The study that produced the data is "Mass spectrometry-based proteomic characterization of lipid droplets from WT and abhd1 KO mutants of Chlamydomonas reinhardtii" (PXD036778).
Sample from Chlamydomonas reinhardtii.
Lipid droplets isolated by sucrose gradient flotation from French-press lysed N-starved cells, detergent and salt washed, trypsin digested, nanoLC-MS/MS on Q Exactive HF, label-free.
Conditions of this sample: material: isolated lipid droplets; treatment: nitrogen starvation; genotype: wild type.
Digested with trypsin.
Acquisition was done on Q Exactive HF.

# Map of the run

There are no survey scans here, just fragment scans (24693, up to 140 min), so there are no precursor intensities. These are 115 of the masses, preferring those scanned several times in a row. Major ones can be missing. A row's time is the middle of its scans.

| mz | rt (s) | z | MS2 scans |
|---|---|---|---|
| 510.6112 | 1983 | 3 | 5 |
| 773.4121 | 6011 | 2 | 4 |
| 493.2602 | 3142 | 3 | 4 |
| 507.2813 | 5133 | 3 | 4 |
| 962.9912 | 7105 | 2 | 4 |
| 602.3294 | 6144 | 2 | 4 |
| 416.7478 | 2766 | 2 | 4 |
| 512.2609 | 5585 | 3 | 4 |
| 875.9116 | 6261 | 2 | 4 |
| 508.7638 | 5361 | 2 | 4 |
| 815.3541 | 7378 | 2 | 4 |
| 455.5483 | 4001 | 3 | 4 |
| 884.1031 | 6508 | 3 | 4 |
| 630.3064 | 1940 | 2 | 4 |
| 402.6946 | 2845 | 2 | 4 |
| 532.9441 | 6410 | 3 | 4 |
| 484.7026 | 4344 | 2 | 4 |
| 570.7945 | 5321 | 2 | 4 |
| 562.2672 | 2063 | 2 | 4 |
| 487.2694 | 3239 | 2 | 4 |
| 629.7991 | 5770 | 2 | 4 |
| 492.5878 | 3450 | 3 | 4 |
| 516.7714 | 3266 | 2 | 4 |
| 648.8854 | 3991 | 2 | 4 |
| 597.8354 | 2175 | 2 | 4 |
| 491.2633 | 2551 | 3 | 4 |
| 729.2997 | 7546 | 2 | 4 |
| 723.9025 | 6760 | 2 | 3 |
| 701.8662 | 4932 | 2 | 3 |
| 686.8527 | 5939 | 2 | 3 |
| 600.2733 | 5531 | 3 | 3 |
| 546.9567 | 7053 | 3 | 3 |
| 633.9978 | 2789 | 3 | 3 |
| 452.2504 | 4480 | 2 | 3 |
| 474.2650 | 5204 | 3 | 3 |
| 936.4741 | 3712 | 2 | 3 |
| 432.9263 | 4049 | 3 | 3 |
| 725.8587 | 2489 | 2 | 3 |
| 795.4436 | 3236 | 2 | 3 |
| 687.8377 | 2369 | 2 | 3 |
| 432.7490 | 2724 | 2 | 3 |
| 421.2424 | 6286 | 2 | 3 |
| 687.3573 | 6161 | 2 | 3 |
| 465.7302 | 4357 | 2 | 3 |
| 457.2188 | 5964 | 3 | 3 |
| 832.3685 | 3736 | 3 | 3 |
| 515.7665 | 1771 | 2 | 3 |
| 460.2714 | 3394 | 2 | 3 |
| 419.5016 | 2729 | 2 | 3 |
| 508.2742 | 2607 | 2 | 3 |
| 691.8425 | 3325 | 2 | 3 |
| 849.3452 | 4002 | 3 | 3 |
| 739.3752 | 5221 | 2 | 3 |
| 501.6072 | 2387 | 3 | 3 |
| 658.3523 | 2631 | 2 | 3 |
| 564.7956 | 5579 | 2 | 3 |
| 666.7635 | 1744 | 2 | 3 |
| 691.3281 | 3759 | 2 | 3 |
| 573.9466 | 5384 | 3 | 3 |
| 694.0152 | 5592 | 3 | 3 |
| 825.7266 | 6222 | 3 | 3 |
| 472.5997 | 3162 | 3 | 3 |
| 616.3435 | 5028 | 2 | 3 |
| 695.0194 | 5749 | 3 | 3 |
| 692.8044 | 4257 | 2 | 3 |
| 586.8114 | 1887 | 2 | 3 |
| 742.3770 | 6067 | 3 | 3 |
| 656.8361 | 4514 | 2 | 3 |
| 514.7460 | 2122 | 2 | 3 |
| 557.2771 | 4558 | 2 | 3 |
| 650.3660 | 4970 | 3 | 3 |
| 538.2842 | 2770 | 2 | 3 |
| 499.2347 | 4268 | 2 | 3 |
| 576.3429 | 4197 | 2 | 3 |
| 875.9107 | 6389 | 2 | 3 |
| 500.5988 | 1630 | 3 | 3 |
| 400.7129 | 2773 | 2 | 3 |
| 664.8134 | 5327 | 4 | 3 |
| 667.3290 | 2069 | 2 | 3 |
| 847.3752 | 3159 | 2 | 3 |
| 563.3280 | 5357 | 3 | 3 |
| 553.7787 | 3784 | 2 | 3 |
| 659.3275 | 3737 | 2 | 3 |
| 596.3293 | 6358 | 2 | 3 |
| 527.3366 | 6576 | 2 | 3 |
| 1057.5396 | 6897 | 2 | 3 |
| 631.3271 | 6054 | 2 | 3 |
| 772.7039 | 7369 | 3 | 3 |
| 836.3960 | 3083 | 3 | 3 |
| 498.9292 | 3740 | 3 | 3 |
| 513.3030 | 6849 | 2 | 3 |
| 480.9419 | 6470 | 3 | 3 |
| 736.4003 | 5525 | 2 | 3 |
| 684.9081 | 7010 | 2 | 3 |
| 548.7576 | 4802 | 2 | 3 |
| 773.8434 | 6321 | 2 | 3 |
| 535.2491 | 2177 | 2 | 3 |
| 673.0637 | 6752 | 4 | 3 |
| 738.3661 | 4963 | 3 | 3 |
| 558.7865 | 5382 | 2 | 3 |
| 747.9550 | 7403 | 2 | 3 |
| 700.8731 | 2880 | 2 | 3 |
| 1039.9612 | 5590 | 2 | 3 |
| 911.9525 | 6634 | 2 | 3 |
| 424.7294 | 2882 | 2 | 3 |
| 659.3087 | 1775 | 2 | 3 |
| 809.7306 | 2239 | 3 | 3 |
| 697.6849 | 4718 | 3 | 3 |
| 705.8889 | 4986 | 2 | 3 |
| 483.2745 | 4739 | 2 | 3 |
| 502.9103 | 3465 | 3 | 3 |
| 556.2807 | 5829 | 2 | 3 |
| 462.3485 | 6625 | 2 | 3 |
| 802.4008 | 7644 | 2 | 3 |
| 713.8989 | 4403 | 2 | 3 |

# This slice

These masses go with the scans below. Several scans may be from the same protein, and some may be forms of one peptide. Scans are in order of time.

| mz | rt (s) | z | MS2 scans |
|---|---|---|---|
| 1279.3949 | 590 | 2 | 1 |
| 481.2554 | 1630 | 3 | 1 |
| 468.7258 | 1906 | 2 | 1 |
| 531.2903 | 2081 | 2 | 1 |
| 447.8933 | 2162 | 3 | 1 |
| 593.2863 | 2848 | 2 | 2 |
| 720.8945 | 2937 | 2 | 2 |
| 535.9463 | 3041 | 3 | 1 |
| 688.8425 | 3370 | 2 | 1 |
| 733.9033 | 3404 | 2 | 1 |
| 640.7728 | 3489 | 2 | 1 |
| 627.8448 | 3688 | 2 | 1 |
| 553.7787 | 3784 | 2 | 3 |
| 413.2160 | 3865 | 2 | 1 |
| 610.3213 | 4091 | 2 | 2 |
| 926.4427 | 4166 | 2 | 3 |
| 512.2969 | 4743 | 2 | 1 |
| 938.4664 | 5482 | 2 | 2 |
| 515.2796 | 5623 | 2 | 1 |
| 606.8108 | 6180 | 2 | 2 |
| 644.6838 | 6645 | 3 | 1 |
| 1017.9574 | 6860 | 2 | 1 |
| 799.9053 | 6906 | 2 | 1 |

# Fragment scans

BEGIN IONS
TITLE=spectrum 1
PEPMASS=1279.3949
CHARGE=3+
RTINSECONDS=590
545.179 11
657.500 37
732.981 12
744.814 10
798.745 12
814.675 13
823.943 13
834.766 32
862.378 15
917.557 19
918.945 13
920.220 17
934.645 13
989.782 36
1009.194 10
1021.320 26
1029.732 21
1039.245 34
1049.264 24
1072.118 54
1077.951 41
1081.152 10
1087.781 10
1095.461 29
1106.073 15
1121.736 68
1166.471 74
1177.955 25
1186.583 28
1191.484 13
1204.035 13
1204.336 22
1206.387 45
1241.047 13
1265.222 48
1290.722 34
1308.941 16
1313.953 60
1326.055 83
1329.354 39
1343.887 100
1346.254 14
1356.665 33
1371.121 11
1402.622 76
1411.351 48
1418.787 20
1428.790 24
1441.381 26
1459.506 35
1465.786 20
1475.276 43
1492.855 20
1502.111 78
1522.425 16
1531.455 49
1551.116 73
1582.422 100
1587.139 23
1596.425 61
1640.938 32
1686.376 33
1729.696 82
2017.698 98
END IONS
Identified fragments: no ion series assigned
Interpretation: no peptide assigned

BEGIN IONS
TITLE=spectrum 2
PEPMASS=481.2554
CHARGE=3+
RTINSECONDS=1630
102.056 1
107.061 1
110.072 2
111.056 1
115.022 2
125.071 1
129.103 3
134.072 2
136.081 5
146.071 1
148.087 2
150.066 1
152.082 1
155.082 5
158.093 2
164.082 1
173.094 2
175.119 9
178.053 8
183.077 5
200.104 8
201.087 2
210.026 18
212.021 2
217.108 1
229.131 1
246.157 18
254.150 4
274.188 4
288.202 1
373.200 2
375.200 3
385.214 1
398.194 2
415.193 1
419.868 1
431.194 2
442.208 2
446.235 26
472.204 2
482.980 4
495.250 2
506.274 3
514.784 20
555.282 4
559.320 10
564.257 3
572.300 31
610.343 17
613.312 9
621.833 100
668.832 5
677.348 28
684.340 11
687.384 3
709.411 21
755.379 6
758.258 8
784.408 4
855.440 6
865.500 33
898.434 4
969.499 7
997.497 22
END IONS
Identified fragments: 175.12 y1 +R; 246.16 y2 +A; 375.20 y3 +E; 446.24 y4 +A; 559.32 y5 +L; 687.38 y6 +Q; 514.78 y9 2+ +RAN; 572.30 y10 2+ +D; 621.83 y11 2+ +V; 200.10 b2 +AQ; 755.38 b7; 158.09 y1-NH3; 229.13 y2-NH3; 784.41 y7-NH3; 855.44 y8-NH3; 506.27 y9-NH3 2+; 613.31 y11-NH3 2+; 677.35 y12-NH3 2+; 183.08 b2-NH3; 173.09 int(AE-CO); 201.09 int(AE); 102.06 imm E
Interpretation: AQVDRANQLAEAR (near certain, 99%)

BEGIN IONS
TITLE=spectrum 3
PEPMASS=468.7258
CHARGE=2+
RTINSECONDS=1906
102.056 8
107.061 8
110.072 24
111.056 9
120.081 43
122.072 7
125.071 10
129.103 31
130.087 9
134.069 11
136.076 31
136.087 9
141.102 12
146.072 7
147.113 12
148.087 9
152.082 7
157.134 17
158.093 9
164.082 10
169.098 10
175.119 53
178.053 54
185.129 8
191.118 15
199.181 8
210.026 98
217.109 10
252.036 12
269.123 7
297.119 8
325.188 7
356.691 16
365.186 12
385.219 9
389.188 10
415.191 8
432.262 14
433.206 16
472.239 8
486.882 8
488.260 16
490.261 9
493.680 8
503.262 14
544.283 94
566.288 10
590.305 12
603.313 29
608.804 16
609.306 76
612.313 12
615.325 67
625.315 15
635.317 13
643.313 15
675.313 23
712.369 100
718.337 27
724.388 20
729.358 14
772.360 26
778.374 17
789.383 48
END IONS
Identified fragments: 147.11 y1 +K; 433.21 y4 +NN(+0.98)G; 217.11 y4 2+; 603.31 y6 +GL; 718.34 y7 +D; 789.38 y8 +A; 129.10 y1-H2O; 130.09 y1-NH3; 772.36 y8-NH3; 191.12 a2; 120.08 imm F
Interpretation: FADGLNN(+0.98)GK (likely, 80%) / FADGLN(+0.98)NGK (long shot, 15%)

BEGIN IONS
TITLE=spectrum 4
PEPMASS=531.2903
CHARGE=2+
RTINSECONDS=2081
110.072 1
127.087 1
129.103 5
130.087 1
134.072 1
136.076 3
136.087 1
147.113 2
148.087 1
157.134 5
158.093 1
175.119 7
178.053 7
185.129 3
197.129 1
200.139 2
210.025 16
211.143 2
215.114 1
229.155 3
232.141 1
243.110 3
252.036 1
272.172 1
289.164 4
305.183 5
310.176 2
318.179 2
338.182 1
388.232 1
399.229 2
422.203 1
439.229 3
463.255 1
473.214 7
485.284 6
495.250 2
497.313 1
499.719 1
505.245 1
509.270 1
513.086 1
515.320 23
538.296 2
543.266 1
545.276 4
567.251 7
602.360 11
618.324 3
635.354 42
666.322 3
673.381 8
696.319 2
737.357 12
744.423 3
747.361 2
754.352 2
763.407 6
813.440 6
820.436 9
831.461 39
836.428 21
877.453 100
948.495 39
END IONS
Identified fragments: 175.12 y1 +R; 338.18 y2 +Y; 439.23 y3 +T; 538.30 y4 +V; 635.35 y5 +P; 318.18 y5 2+; 763.41 y7 +GA; 820.44 y8 +G; 877.45 y9 +G; 948.50 y10 +A; 185.13 b2 +LA; 158.09 y1-NH3; 422.20 y3-NH3; 618.32 y5-NH3; 157.13 a2; 197.13 int(PV); 243.11 int(AGGG); 136.08 imm Y
Interpretation: LAGGGAPVTYR (near certain, 99%)

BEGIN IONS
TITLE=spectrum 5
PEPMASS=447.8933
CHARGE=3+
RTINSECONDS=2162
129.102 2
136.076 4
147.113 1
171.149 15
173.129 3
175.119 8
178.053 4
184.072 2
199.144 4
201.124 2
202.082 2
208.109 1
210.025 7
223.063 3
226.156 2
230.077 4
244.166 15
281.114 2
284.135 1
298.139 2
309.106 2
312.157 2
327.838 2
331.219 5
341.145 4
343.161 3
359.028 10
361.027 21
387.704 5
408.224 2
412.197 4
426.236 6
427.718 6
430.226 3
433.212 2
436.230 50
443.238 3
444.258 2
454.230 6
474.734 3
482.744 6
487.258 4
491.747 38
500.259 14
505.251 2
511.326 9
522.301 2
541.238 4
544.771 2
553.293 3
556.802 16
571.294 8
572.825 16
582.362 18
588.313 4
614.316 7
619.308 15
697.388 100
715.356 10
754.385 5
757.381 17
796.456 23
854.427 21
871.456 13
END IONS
Identified fragments: 175.12 y1 +R; 331.22 y2 +R; 387.70 y5 2+ +WQE; 871.46 y6 +P; 436.23 y6 2+; 500.26 y7 2+ +Q; 556.80 y8 2+ +I; 614.32 y9 2+ +D; 230.08 b2 +ND; 343.16 b3 +I; 443.24 y3-NH3; 571.29 y4-NH3; 757.38 y5-NH3; 854.43 y6-NH3; 427.72 y6-NH3 2+; 491.75 y7-NH3 2+; 202.08 a2; 412.20 int(QPW); 454.23 int(DIQP); 541.24 int(PWQE)
Interpretation: NDIQPWQERR (near certain, 99%)
Apparently also in the isolation window: VVDAGPLPK/2 at m/z 448.27, with 147.11 y1; 199.14 b2; 244.17 y2; 511.33 y5; 582.36 y6; 697.39 y7; 796.46 y8

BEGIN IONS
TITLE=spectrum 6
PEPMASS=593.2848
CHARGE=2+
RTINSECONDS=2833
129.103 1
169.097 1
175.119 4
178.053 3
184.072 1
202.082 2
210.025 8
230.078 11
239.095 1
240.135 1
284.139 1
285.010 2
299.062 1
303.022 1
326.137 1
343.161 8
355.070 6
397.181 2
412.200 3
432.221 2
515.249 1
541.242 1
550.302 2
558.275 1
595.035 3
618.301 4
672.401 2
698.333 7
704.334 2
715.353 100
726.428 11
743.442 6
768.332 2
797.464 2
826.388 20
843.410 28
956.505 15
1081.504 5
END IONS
Compared with scan 5, this peptide measures about 156.10 Da lighter. Shared peaks include scan 5's b2, b3 and y1. Shifted by that mass: that scan's y6 to 715.35 (y5 here).
Identified fragments: 175.12 y1 +R; 432.22 y3 +QE; 618.30 y4 +W; 715.35 y5 +P; 843.41 y6 +Q; 956.51 y7 +I; 230.08 b2 +ND; 343.16 b3 +I; 698.33 y5-NH3; 826.39 y6-NH3; 326.14 b3-NH3; 202.08 a2; 284.14 int(PW); 412.20 int(QPW); 541.24 int(PWQE)
Interpretation: NDIQPWQER (near certain, 99%)

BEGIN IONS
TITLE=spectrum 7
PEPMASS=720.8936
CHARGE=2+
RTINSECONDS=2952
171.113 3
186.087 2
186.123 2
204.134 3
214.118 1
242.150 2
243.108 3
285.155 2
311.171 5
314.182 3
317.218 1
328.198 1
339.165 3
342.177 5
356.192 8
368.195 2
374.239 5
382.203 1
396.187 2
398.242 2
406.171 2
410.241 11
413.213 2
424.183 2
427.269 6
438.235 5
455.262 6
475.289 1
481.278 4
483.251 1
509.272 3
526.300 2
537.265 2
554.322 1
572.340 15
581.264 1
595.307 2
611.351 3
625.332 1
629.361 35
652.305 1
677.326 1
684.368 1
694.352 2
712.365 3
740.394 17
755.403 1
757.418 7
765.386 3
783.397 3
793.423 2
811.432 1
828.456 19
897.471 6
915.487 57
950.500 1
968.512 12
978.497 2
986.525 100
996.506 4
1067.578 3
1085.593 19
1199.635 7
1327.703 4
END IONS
Identified fragments: 204.13 y2 +GK; 317.22 y3 +L; 374.24 y4 +G; 475.29 y5 +T; 572.34 y6 +P; 629.36 y7 +G; 757.42 y8 +Q; 828.46 y9 +A; 915.49 y10 +S; 986.53 y11 +A; 1085.59 y12 +V; 1199.64 y13 +N; 1327.70 y15 +GA; 171.11 b2 +LG; 242.15 b3 +A; 356.19 b4 +N; 455.26 b5 +V; 526.30 b6 +A; 684.37 b8 +SA; 186.12 y2-H2O; 611.35 y7-H2O; 740.39 y8-NH3; 811.43 y9-NH3; 897.47 y10-H2O; 968.51 y11-H2O; 1067.58 y12-H2O; 339.17 b4-NH3; 438.24 b5-NH3; 509.27 b6-NH3; 328.20 a4; 186.09 int(AN); 214.12 int(NV); 243.11 int(GAN); 285.16 int(ANV); 342.18 int(GANV)
Interpretation: LGANVASAQGPTGLGK (near certain, 99%)

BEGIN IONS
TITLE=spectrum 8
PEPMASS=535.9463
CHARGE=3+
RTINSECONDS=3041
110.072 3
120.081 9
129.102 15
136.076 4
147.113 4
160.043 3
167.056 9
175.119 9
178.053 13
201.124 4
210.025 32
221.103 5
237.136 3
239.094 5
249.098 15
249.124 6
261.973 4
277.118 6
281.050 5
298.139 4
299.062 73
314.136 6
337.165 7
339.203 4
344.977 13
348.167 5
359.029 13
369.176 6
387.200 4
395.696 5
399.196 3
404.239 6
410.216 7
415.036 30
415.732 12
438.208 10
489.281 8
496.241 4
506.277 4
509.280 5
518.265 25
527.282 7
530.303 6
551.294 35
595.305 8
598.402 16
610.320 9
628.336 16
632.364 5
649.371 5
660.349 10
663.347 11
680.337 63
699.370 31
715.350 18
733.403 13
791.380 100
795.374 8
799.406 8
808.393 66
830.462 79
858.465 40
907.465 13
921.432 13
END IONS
Identified fragments: 175.12 y1 +R; 551.29 y4 +FQT; 680.34 y5 +E; 808.39 y6 +Q; 907.47 y7 +V; 628.34 b6; 699.37 b7 +A; 387.20 y3-NH3; 395.70 y6-H2O 2+; 610.32 b6-H2O; 298.14 int(PEA); 369.18 int(PEAA); 120.08 imm F
Interpretation: TKTPEAAVQEFQTR (very likely, 90%)

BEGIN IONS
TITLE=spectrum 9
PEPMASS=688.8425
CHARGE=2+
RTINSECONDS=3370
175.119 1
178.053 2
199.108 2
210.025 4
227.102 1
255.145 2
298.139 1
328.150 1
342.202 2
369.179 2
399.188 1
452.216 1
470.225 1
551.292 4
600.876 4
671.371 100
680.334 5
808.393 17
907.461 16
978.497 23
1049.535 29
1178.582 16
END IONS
Against scan 8, the neutral mass is about 229.15 Da lighter. The peaks in common include that scan's y1, y4, y5, y6 and y7. Shifted by that mass: that scan's b6 to 399.19 (b4 here), b7 to 470.23 (b5 here).
Identified fragments: 175.12 y1 +R; 551.29 y4 +FQT; 680.33 y5 +E; 808.39 y6 +Q; 907.46 y7 +V; 978.50 y8 +A; 1049.54 y9 +A; 1178.58 y10 +E; 199.11 b2 +TP; 328.15 b3 +E; 399.19 b4 +A; 470.23 b5 +A; 452.22 b5-H2O; 227.10 int(PE); 298.14 int(PEA)
Interpretation: TPEAAVQEFQTR (near certain, 99%)

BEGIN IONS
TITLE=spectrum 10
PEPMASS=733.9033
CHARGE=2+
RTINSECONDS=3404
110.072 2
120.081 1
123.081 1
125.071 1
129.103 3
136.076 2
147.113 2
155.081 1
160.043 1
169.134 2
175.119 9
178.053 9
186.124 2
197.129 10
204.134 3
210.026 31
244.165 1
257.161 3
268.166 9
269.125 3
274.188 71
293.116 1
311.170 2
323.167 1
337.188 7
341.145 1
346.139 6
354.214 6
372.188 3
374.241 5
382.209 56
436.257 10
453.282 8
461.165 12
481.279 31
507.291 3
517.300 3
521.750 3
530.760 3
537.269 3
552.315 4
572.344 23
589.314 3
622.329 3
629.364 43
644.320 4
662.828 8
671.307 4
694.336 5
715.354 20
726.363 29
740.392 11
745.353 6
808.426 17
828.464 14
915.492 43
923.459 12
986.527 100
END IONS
Against scan 7, this peptide measures about 26.02 Da heavier. Recurring here: scan 7's y2, y4, y6, y7, y9, y10 and y11. Moved by the same mass: scan 7's b2 to 197.13, b3 to 268.17, b4 to 382.21, b5 to 481.28, b6 to 552.32.
Identified fragments: 147.11 y1 +K; 204.13 y2 +G; 374.24 y4 +GL; 572.34 y6 +PT; 629.36 y7 +G; 828.46 y9 +AQ; 915.49 y10 +S; 986.53 y11 +A; 197.13 b2 +(+26.02)-LG; 268.17 b3 +A; 382.21 b4 +N; 481.28 b5 +V; 552.32 b6 +A; 129.10 y1-H2O; 186.12 y2-H2O; 740.39 y8-NH3; 622.33 b7-NH3; 169.13 a2; 354.21 a4; 453.28 a5; 155.08 int(GP); 372.19 int(NVAS)
Interpretation: (+26.02)-LGANVASAQGPTGLGK (very likely, 90%)

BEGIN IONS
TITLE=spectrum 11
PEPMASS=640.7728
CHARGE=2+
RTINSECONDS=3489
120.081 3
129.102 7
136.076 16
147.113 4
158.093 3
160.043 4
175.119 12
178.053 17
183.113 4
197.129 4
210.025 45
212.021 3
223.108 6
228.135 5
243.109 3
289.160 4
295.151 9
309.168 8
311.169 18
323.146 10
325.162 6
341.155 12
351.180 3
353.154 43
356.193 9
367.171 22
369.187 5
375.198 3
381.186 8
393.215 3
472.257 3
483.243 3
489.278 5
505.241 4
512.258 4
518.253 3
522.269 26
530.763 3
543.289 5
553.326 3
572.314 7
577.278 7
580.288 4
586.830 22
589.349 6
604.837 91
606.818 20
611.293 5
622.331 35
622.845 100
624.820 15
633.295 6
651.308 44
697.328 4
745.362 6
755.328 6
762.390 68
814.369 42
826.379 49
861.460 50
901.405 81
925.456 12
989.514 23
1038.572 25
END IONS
Identified fragments: 175.12 y1 +R; 375.20 y3 +AE; 522.27 y4 +F; 651.31 y5 +E; 814.37 y6 +Y; 901.41 y7 +S; 158.09 y1-NH3; 505.24 y4-NH3; 633.30 y5-H2O; 120.08 imm F; 136.08 imm Y
Interpretation: ESYSYEFAER (near certain, 99%)

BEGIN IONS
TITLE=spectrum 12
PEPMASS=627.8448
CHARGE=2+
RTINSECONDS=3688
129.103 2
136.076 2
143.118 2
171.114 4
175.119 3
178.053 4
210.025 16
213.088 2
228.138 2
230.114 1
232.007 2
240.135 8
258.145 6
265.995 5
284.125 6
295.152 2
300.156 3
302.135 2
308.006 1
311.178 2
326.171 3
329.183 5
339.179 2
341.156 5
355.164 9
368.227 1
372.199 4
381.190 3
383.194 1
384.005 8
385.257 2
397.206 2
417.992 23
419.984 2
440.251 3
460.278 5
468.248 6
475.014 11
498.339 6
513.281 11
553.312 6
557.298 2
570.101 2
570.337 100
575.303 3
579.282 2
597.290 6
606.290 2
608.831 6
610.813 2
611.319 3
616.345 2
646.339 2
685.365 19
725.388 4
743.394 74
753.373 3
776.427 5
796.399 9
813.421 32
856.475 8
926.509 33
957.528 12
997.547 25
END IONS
Identified fragments: 175.12 y1 +R; 570.34 y5; 813.42 y7 +QD; 926.51 y8 +L; 997.55 y9 +A; 258.15 b3 +GTV; 329.18 b4 +A; 553.31 y5-NH3; 796.40 y7-NH3; 240.14 b3-H2O; 213.09 int(DP); 326.17 int(DPI)
Interpretation: GTVALQDPINAR (very likely, 90%)
Apparently also in the isolation window: VAETLPADALEK/2 at m/z 628.84, with 171.11 b2; 300.16 b3; 460.28 y4; 575.30 y5; 646.34 y6; 743.39 y7; 856.48 y8; 957.53 y9

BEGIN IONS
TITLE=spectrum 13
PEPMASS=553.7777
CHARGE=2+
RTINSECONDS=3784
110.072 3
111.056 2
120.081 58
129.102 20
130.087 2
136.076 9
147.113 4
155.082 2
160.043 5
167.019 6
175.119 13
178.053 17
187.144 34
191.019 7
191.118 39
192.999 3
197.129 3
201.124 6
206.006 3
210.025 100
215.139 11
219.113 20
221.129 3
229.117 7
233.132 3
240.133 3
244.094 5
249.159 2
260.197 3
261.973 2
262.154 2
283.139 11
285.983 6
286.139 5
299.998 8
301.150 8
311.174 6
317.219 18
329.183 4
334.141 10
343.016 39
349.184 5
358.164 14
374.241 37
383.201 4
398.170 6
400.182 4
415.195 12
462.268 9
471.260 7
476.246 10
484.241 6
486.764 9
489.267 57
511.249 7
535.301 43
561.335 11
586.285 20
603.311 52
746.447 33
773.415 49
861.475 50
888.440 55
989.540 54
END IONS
Identified fragments: 317.22 y3 +KGL; 374.24 y4 +G; 489.27 y5 +N(+0.98); 603.31 y6 +N; 773.42 y8 +GL; 888.44 y9 +D; 219.11 b2 +FA; 334.14 b3 +D; 586.29 y6-NH3; 191.12 a2; 244.09 int(ADG); 286.14 int(DGL); 301.15 int(N(+0.98)GK); 400.18 int(DGLN); 415.20 int(NN(+0.98)GK); 120.08 imm F
Interpretation: FADGLNN(+0.98)GKGL (near certain, 98%)

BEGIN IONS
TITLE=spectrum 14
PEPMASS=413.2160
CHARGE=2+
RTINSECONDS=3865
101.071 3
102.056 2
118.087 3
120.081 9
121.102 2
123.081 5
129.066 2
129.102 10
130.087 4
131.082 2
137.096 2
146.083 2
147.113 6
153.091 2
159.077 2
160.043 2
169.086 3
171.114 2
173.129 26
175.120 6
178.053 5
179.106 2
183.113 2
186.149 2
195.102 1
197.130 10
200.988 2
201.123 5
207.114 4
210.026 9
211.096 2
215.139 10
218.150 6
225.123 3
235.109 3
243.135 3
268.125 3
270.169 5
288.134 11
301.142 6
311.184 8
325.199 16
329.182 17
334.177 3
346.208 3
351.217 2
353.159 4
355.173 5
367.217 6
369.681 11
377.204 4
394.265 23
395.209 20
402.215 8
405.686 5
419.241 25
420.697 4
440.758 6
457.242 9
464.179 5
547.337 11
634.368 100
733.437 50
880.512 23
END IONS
Identified fragments: no ion series assigned
Interpretation: no peptide assigned

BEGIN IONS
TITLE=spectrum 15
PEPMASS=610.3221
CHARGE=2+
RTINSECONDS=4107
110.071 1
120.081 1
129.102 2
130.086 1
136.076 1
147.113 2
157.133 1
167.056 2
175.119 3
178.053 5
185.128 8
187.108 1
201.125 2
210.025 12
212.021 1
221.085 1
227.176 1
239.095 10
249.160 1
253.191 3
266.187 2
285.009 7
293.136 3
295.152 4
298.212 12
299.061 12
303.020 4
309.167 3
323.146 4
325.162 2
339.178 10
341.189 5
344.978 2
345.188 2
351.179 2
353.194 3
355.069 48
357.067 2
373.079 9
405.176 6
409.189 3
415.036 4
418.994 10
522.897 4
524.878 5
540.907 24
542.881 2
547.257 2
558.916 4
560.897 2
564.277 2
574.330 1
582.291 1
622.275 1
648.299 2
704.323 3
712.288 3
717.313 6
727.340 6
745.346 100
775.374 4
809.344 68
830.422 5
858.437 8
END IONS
Identified fragments: 175.12 y1 +R; 409.19 y3 +M(+15.99)S; 712.29 y6 +TSD; 809.34 y7 +P; 405.18 y7 2+; 185.13 b2 +LA; 298.21 b3 +L; 345.19 y3-CH4SO; 648.30 y6-CH4SO; 745.35 y7-CH4SO; 858.44 y8-CH4SO; 157.13 a2
Interpretation: LALLPTSDM(+15.99)SR (near certain, 99%)

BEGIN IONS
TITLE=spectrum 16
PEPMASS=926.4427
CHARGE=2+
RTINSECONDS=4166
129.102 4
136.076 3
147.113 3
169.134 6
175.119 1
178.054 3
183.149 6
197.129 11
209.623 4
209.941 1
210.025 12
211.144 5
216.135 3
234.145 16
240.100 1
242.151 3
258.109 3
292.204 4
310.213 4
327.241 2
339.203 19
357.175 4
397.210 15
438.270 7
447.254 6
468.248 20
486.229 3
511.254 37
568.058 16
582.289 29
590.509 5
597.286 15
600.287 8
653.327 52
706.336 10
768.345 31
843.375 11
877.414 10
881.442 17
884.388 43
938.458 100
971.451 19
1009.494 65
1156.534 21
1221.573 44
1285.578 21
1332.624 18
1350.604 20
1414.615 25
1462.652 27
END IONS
Identified fragments: 147.11 y1 +K; 234.15 y2 +S; 397.21 y3 +Y; 511.25 y4 +N; 582.29 y5 +A; 653.33 y6 +A; 768.35 y7 +D; 881.44 y8 +L; 938.46 y9 +G; 1009.49 y10 +A; 1156.53 y11 +M(+15.99); 1285.58 y12 +E; 1414.62 y13 +E; 197.13 b2 +VP; 310.21 b3 +L; 438.27 b4 +Q; 971.45 b9; 129.10 y1-H2O; 216.14 y2-H2O; 1221.57 y12-CH4SO; 292.20 b3-H2O; 169.13 a2; 183.15 int(PL-CO); 211.14 int(PL); 240.10 int(QE-H2O); 242.15 int(LQ); 258.11 int(QE); 339.20 int(PLQ); 357.18 int(AGLD); 468.25 int(PLQE); 597.29 int(PLQEE); 136.08 imm Y
Interpretation: VPLQEEM(+15.99)AGLDAANYSK (near certain, 99%)

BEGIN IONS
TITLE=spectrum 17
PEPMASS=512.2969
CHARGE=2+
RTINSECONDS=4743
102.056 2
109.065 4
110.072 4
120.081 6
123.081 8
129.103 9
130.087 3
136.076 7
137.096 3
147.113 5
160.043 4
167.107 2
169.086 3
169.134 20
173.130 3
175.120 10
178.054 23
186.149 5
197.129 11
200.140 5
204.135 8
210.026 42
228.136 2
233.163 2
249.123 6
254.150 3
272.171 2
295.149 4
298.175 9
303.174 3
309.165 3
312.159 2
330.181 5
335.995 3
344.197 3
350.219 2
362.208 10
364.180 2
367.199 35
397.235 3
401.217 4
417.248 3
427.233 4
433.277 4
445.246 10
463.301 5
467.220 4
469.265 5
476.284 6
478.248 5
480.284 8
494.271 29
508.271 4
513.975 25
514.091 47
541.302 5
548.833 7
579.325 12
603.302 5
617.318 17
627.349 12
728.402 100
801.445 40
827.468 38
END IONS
Identified fragments: 147.11 y1 +K; 204.14 y2 +G; 367.20 y3 +Y; 480.28 y4 +I; 627.35 y5 +F; 728.40 y6 +T; 827.47 y7 +V; 197.13 b2 +VP; 129.10 y1-H2O; 130.09 y1-NH3; 169.13 a2; 298.18 int(PVT); 344.20 int(TFI-H2O); 362.21 int(TFI); 445.25 int(PVTF); 120.08 imm F; 136.08 imm Y
Interpretation: VPVTFIYGK (near certain, 99%)

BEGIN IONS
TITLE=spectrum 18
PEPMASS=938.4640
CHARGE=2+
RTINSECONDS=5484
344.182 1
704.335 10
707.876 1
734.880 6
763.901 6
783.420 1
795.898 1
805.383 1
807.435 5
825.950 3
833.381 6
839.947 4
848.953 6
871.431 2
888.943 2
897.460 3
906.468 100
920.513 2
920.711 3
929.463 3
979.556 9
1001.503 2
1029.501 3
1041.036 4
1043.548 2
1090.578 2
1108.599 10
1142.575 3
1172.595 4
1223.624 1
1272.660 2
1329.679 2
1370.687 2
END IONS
Identified fragments: 344.18 y3 +PLD; 1043.55 y9; 1172.60 y10 +E; 795.90 y13 2+ +RFD; 704.34 b6; 833.38 b7 +E; 1029.50 b9 +PV; 1142.58 b10 +L; 979.56 y9-CH4SO; 1108.60 y10-CH4SO; 1223.62 y11-CH4SO; 1370.69 y12-CH4SO; 763.90 y13-CH4SO 2+; 805.38 a7; 1001.50 a9; 906.47 precursor-CH4SO 2+; 929.46 precursor-H2O 2+
Interpretation: GIDRFDEPVLSM(+15.99)RPLD (very likely, 90%)

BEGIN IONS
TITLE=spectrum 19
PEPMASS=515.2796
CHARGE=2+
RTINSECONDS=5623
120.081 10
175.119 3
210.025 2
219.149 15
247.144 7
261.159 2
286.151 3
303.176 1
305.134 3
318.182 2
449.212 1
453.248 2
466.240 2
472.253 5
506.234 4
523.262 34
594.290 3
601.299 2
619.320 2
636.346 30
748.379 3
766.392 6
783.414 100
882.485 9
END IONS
Identified fragments: 175.12 y1 +R; 303.18 y2 +Q; 466.24 y3 +Y; 523.26 y4 +G; 636.35 y5 +L; 783.41 y6 +F; 882.49 y7 +V; 247.14 b2 +FV; 286.15 y2-NH3; 449.21 y3-NH3; 506.23 y4-NH3; 619.32 y5-NH3; 766.39 y6-NH3; 219.15 a2; 261.16 int(FL); 318.18 int(FLG); 120.08 imm F
Interpretation: FVFLGYQR (near certain, 99%)

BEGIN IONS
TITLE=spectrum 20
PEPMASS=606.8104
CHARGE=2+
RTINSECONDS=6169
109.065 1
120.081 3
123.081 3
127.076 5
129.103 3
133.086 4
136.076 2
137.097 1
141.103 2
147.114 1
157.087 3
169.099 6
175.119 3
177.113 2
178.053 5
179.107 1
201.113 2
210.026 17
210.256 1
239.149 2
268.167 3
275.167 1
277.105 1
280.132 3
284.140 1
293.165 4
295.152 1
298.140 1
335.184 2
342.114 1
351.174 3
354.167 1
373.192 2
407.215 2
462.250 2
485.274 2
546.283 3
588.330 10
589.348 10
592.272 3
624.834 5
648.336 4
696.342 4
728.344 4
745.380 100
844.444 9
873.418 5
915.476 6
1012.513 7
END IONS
Identified fragments: 175.12 y1 +R; 462.25 y3 +WT; 648.34 y4 +W; 745.38 y5 +P; 373.19 y5 2+; 844.44 y6 +V; 915.48 y7 +A; 298.14 b3 +EAP; 728.34 y5-NH3; 280.13 b3-H2O; 141.10 int(AP-CO); 169.10 int(AP); 268.17 int(PAV); 284.14 int(PW)
Interpretation: EAPAVPWWTR (near certain, 99%)

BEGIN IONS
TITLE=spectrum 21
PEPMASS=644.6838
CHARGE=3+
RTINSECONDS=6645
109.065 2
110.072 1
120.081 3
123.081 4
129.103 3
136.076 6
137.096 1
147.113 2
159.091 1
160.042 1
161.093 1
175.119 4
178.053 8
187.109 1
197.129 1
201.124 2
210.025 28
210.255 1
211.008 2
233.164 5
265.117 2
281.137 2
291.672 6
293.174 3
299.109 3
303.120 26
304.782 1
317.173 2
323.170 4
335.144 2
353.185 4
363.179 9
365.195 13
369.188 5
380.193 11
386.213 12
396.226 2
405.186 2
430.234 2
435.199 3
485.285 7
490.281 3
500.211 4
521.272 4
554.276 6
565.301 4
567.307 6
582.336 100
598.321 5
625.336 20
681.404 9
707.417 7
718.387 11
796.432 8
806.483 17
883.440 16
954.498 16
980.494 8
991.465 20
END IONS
Identified fragments: 175.12 y1 +R; 386.21 y4 +GPG; 485.29 y5 +V; 582.34 y6 +P; 291.67 y6 2+; 681.40 y7 +V; 796.43 y8 +D; 954.50 y10 +AS; 598.32 y12 2+ +LQ; 369.19 y4-NH3; 233.16 a2; 197.13 int(VP); 323.17 int(PGPA); 380.19 int(PGPAG); 396.23 int(GPLQ); 120.08 imm F
Interpretation: LFPGPAGPLQASDVPVGPGR (very likely, 90%)

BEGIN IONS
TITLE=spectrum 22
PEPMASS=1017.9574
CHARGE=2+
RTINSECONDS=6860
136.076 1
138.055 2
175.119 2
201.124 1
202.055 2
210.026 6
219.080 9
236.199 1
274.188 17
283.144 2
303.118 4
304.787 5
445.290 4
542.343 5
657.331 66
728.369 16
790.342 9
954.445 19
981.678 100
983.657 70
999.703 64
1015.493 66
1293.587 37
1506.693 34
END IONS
Identified fragments: 175.12 y1 +R; 274.19 y2 +V; 657.33 y7; 728.37 y8 +A; 1015.49 y10 +TW; 1293.59 y12 +YD; 1506.69 y15 +GGV; 219.08 b2 +AM(+15.99); 136.08 imm Y
Interpretation: AM(+15.99)YFGGVYDTWAPGGGDVR (very likely, 90%)

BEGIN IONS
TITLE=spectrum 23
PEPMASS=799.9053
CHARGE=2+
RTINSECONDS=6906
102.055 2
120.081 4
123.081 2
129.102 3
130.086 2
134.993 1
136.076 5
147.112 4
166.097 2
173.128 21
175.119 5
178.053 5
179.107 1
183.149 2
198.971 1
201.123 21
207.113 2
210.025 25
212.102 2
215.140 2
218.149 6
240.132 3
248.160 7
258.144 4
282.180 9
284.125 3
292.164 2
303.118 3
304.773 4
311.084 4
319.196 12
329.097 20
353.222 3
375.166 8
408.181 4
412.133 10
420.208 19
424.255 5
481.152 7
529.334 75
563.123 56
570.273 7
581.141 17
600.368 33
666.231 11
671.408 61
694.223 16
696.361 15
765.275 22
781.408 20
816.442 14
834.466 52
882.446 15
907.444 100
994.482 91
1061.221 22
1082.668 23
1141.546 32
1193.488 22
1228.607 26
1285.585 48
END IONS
Identified fragments: 147.11 y1 +K; 218.15 y2 +A; 420.21 y4 +SD; 696.36 y6 +YI; 907.44 y8 +PN; 994.48 y9 +S; 1141.55 y10 +F; 1285.59 y12 +GS; 201.12 b2 +SL; 129.10 y1-H2O; 130.09 y1-NH3; 353.22 b4-H2O; 173.13 a2; 240.13 int(LGS-H2O); 258.14 int(LGS); 375.17 int(PNY); 120.08 imm F; 136.08 imm Y
Interpretation: SLLGSFSPNYISDAK (near certain, 99%)

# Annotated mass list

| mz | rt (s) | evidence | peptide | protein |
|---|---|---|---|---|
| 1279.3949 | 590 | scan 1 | unknown | - |
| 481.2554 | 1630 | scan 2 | AQVDRANQLAEAR | Polycystin cation channel PKD1/PKD2 domain-containing protein (A0A2K3CPX6) |
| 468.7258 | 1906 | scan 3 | FADGLNN(+0.98)GK (site uncertain) | Lhcb4 |
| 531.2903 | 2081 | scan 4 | LAGGGAPVTYR | Uncharacterized protein (A0A2K3E4R7) |
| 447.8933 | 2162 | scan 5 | NDIQPWQERR | psbC |
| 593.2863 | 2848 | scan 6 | NDIQPWQER | psbC |
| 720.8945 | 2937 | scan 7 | LGANVASAQGPTGLGK | psbC |
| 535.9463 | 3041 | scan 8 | TKTPEAAVQEFQTR | Uncharacterized protein (A8IHZ7) |
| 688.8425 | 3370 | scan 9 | TPEAAVQEFQTR | Uncharacterized protein (A8IHZ7) |
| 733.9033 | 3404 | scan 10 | (+26.02)-LGANVASAQGPTGLGK | psbC |
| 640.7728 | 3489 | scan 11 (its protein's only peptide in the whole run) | ESYSYEFAER | Uncharacterized protein (A8HM37) (rests on one peptide) |
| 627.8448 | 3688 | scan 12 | GTVALQDPINAR | Polycystin cation channel PKD1/PKD2 domain-containing protein (A0A2K3CPX6) |
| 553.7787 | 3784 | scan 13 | FADGLNN(+0.98)GKGL | Lhcb4 |
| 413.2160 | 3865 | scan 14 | unknown | - |
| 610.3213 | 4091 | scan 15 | LALLPTSDM(+15.99)SR | Protein kinase domain-containing protein (A0A2K3CTS3) |
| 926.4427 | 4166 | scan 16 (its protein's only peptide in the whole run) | VPLQEEM(+15.99)AGLDAANYSK | Amt1;1 (rests on one peptide) |
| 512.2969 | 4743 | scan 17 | VPVTFIYGK | AB hydrolase-1 domain-containing protein (A0A2K3E4S1) |
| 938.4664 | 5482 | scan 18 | GIDRFDEPVLSM(+15.99)RPLD | psbC |
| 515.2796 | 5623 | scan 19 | FVFLGYQR | PSAG |
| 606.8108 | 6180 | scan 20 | EAPAVPWWTR | AB hydrolase-1 domain-containing protein (A0A2K3E4S1) |
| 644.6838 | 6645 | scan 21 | LFPGPAGPLQASDVPVGPGR | AB hydrolase-1 domain-containing protein (A0A2K3E4S1) |
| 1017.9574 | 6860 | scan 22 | AM(+15.99)YFGGVYDTWAPGGGDVR | psbC |
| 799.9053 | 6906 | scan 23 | SLLGSFSPNYISDAK | Polycystin cation channel PKD1/PKD2 domain-containing protein (A0A2K3CPX6) |

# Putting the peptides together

- Scans 2, 12 and 23: 3 peptides of Polycystin cation channel PKD1/PKD2 domain-containing protein (CHLRE_17g715300v5, A0A2K3CPX6). These scans cover residues 495-506, 803-815 and 1439-1453 of its 1644 residues.
- Scans 3 and 13: 2 peptides of Chlorophyll a-b binding protein CP29 (Lhcb4, Q93WD2). These scans cover residues 270-280 of its 280 residues.
- Scans 5, 6, 7, 10, 18 and 22: 5 peptides of Photosystem II CP43 reaction center protein (psbC, P10898). These scans cover residues 167-185, 312-327, 370-379 and 446-461 of its 461 residues.
- Scans 8 and 9: 2 peptides of Uncharacterized protein (CHLRE_10g444150v5, A8IHZ7). These scans cover residues 235-248 of its 302 residues.
- Scans 17, 20 and 21: 3 peptides of AB hydrolase-1 domain-containing protein (CHLRE_01g000300v5, A0A2K3E4S1). These scans cover residues 113-122, 144-163 and 402-410 of its 566 residues.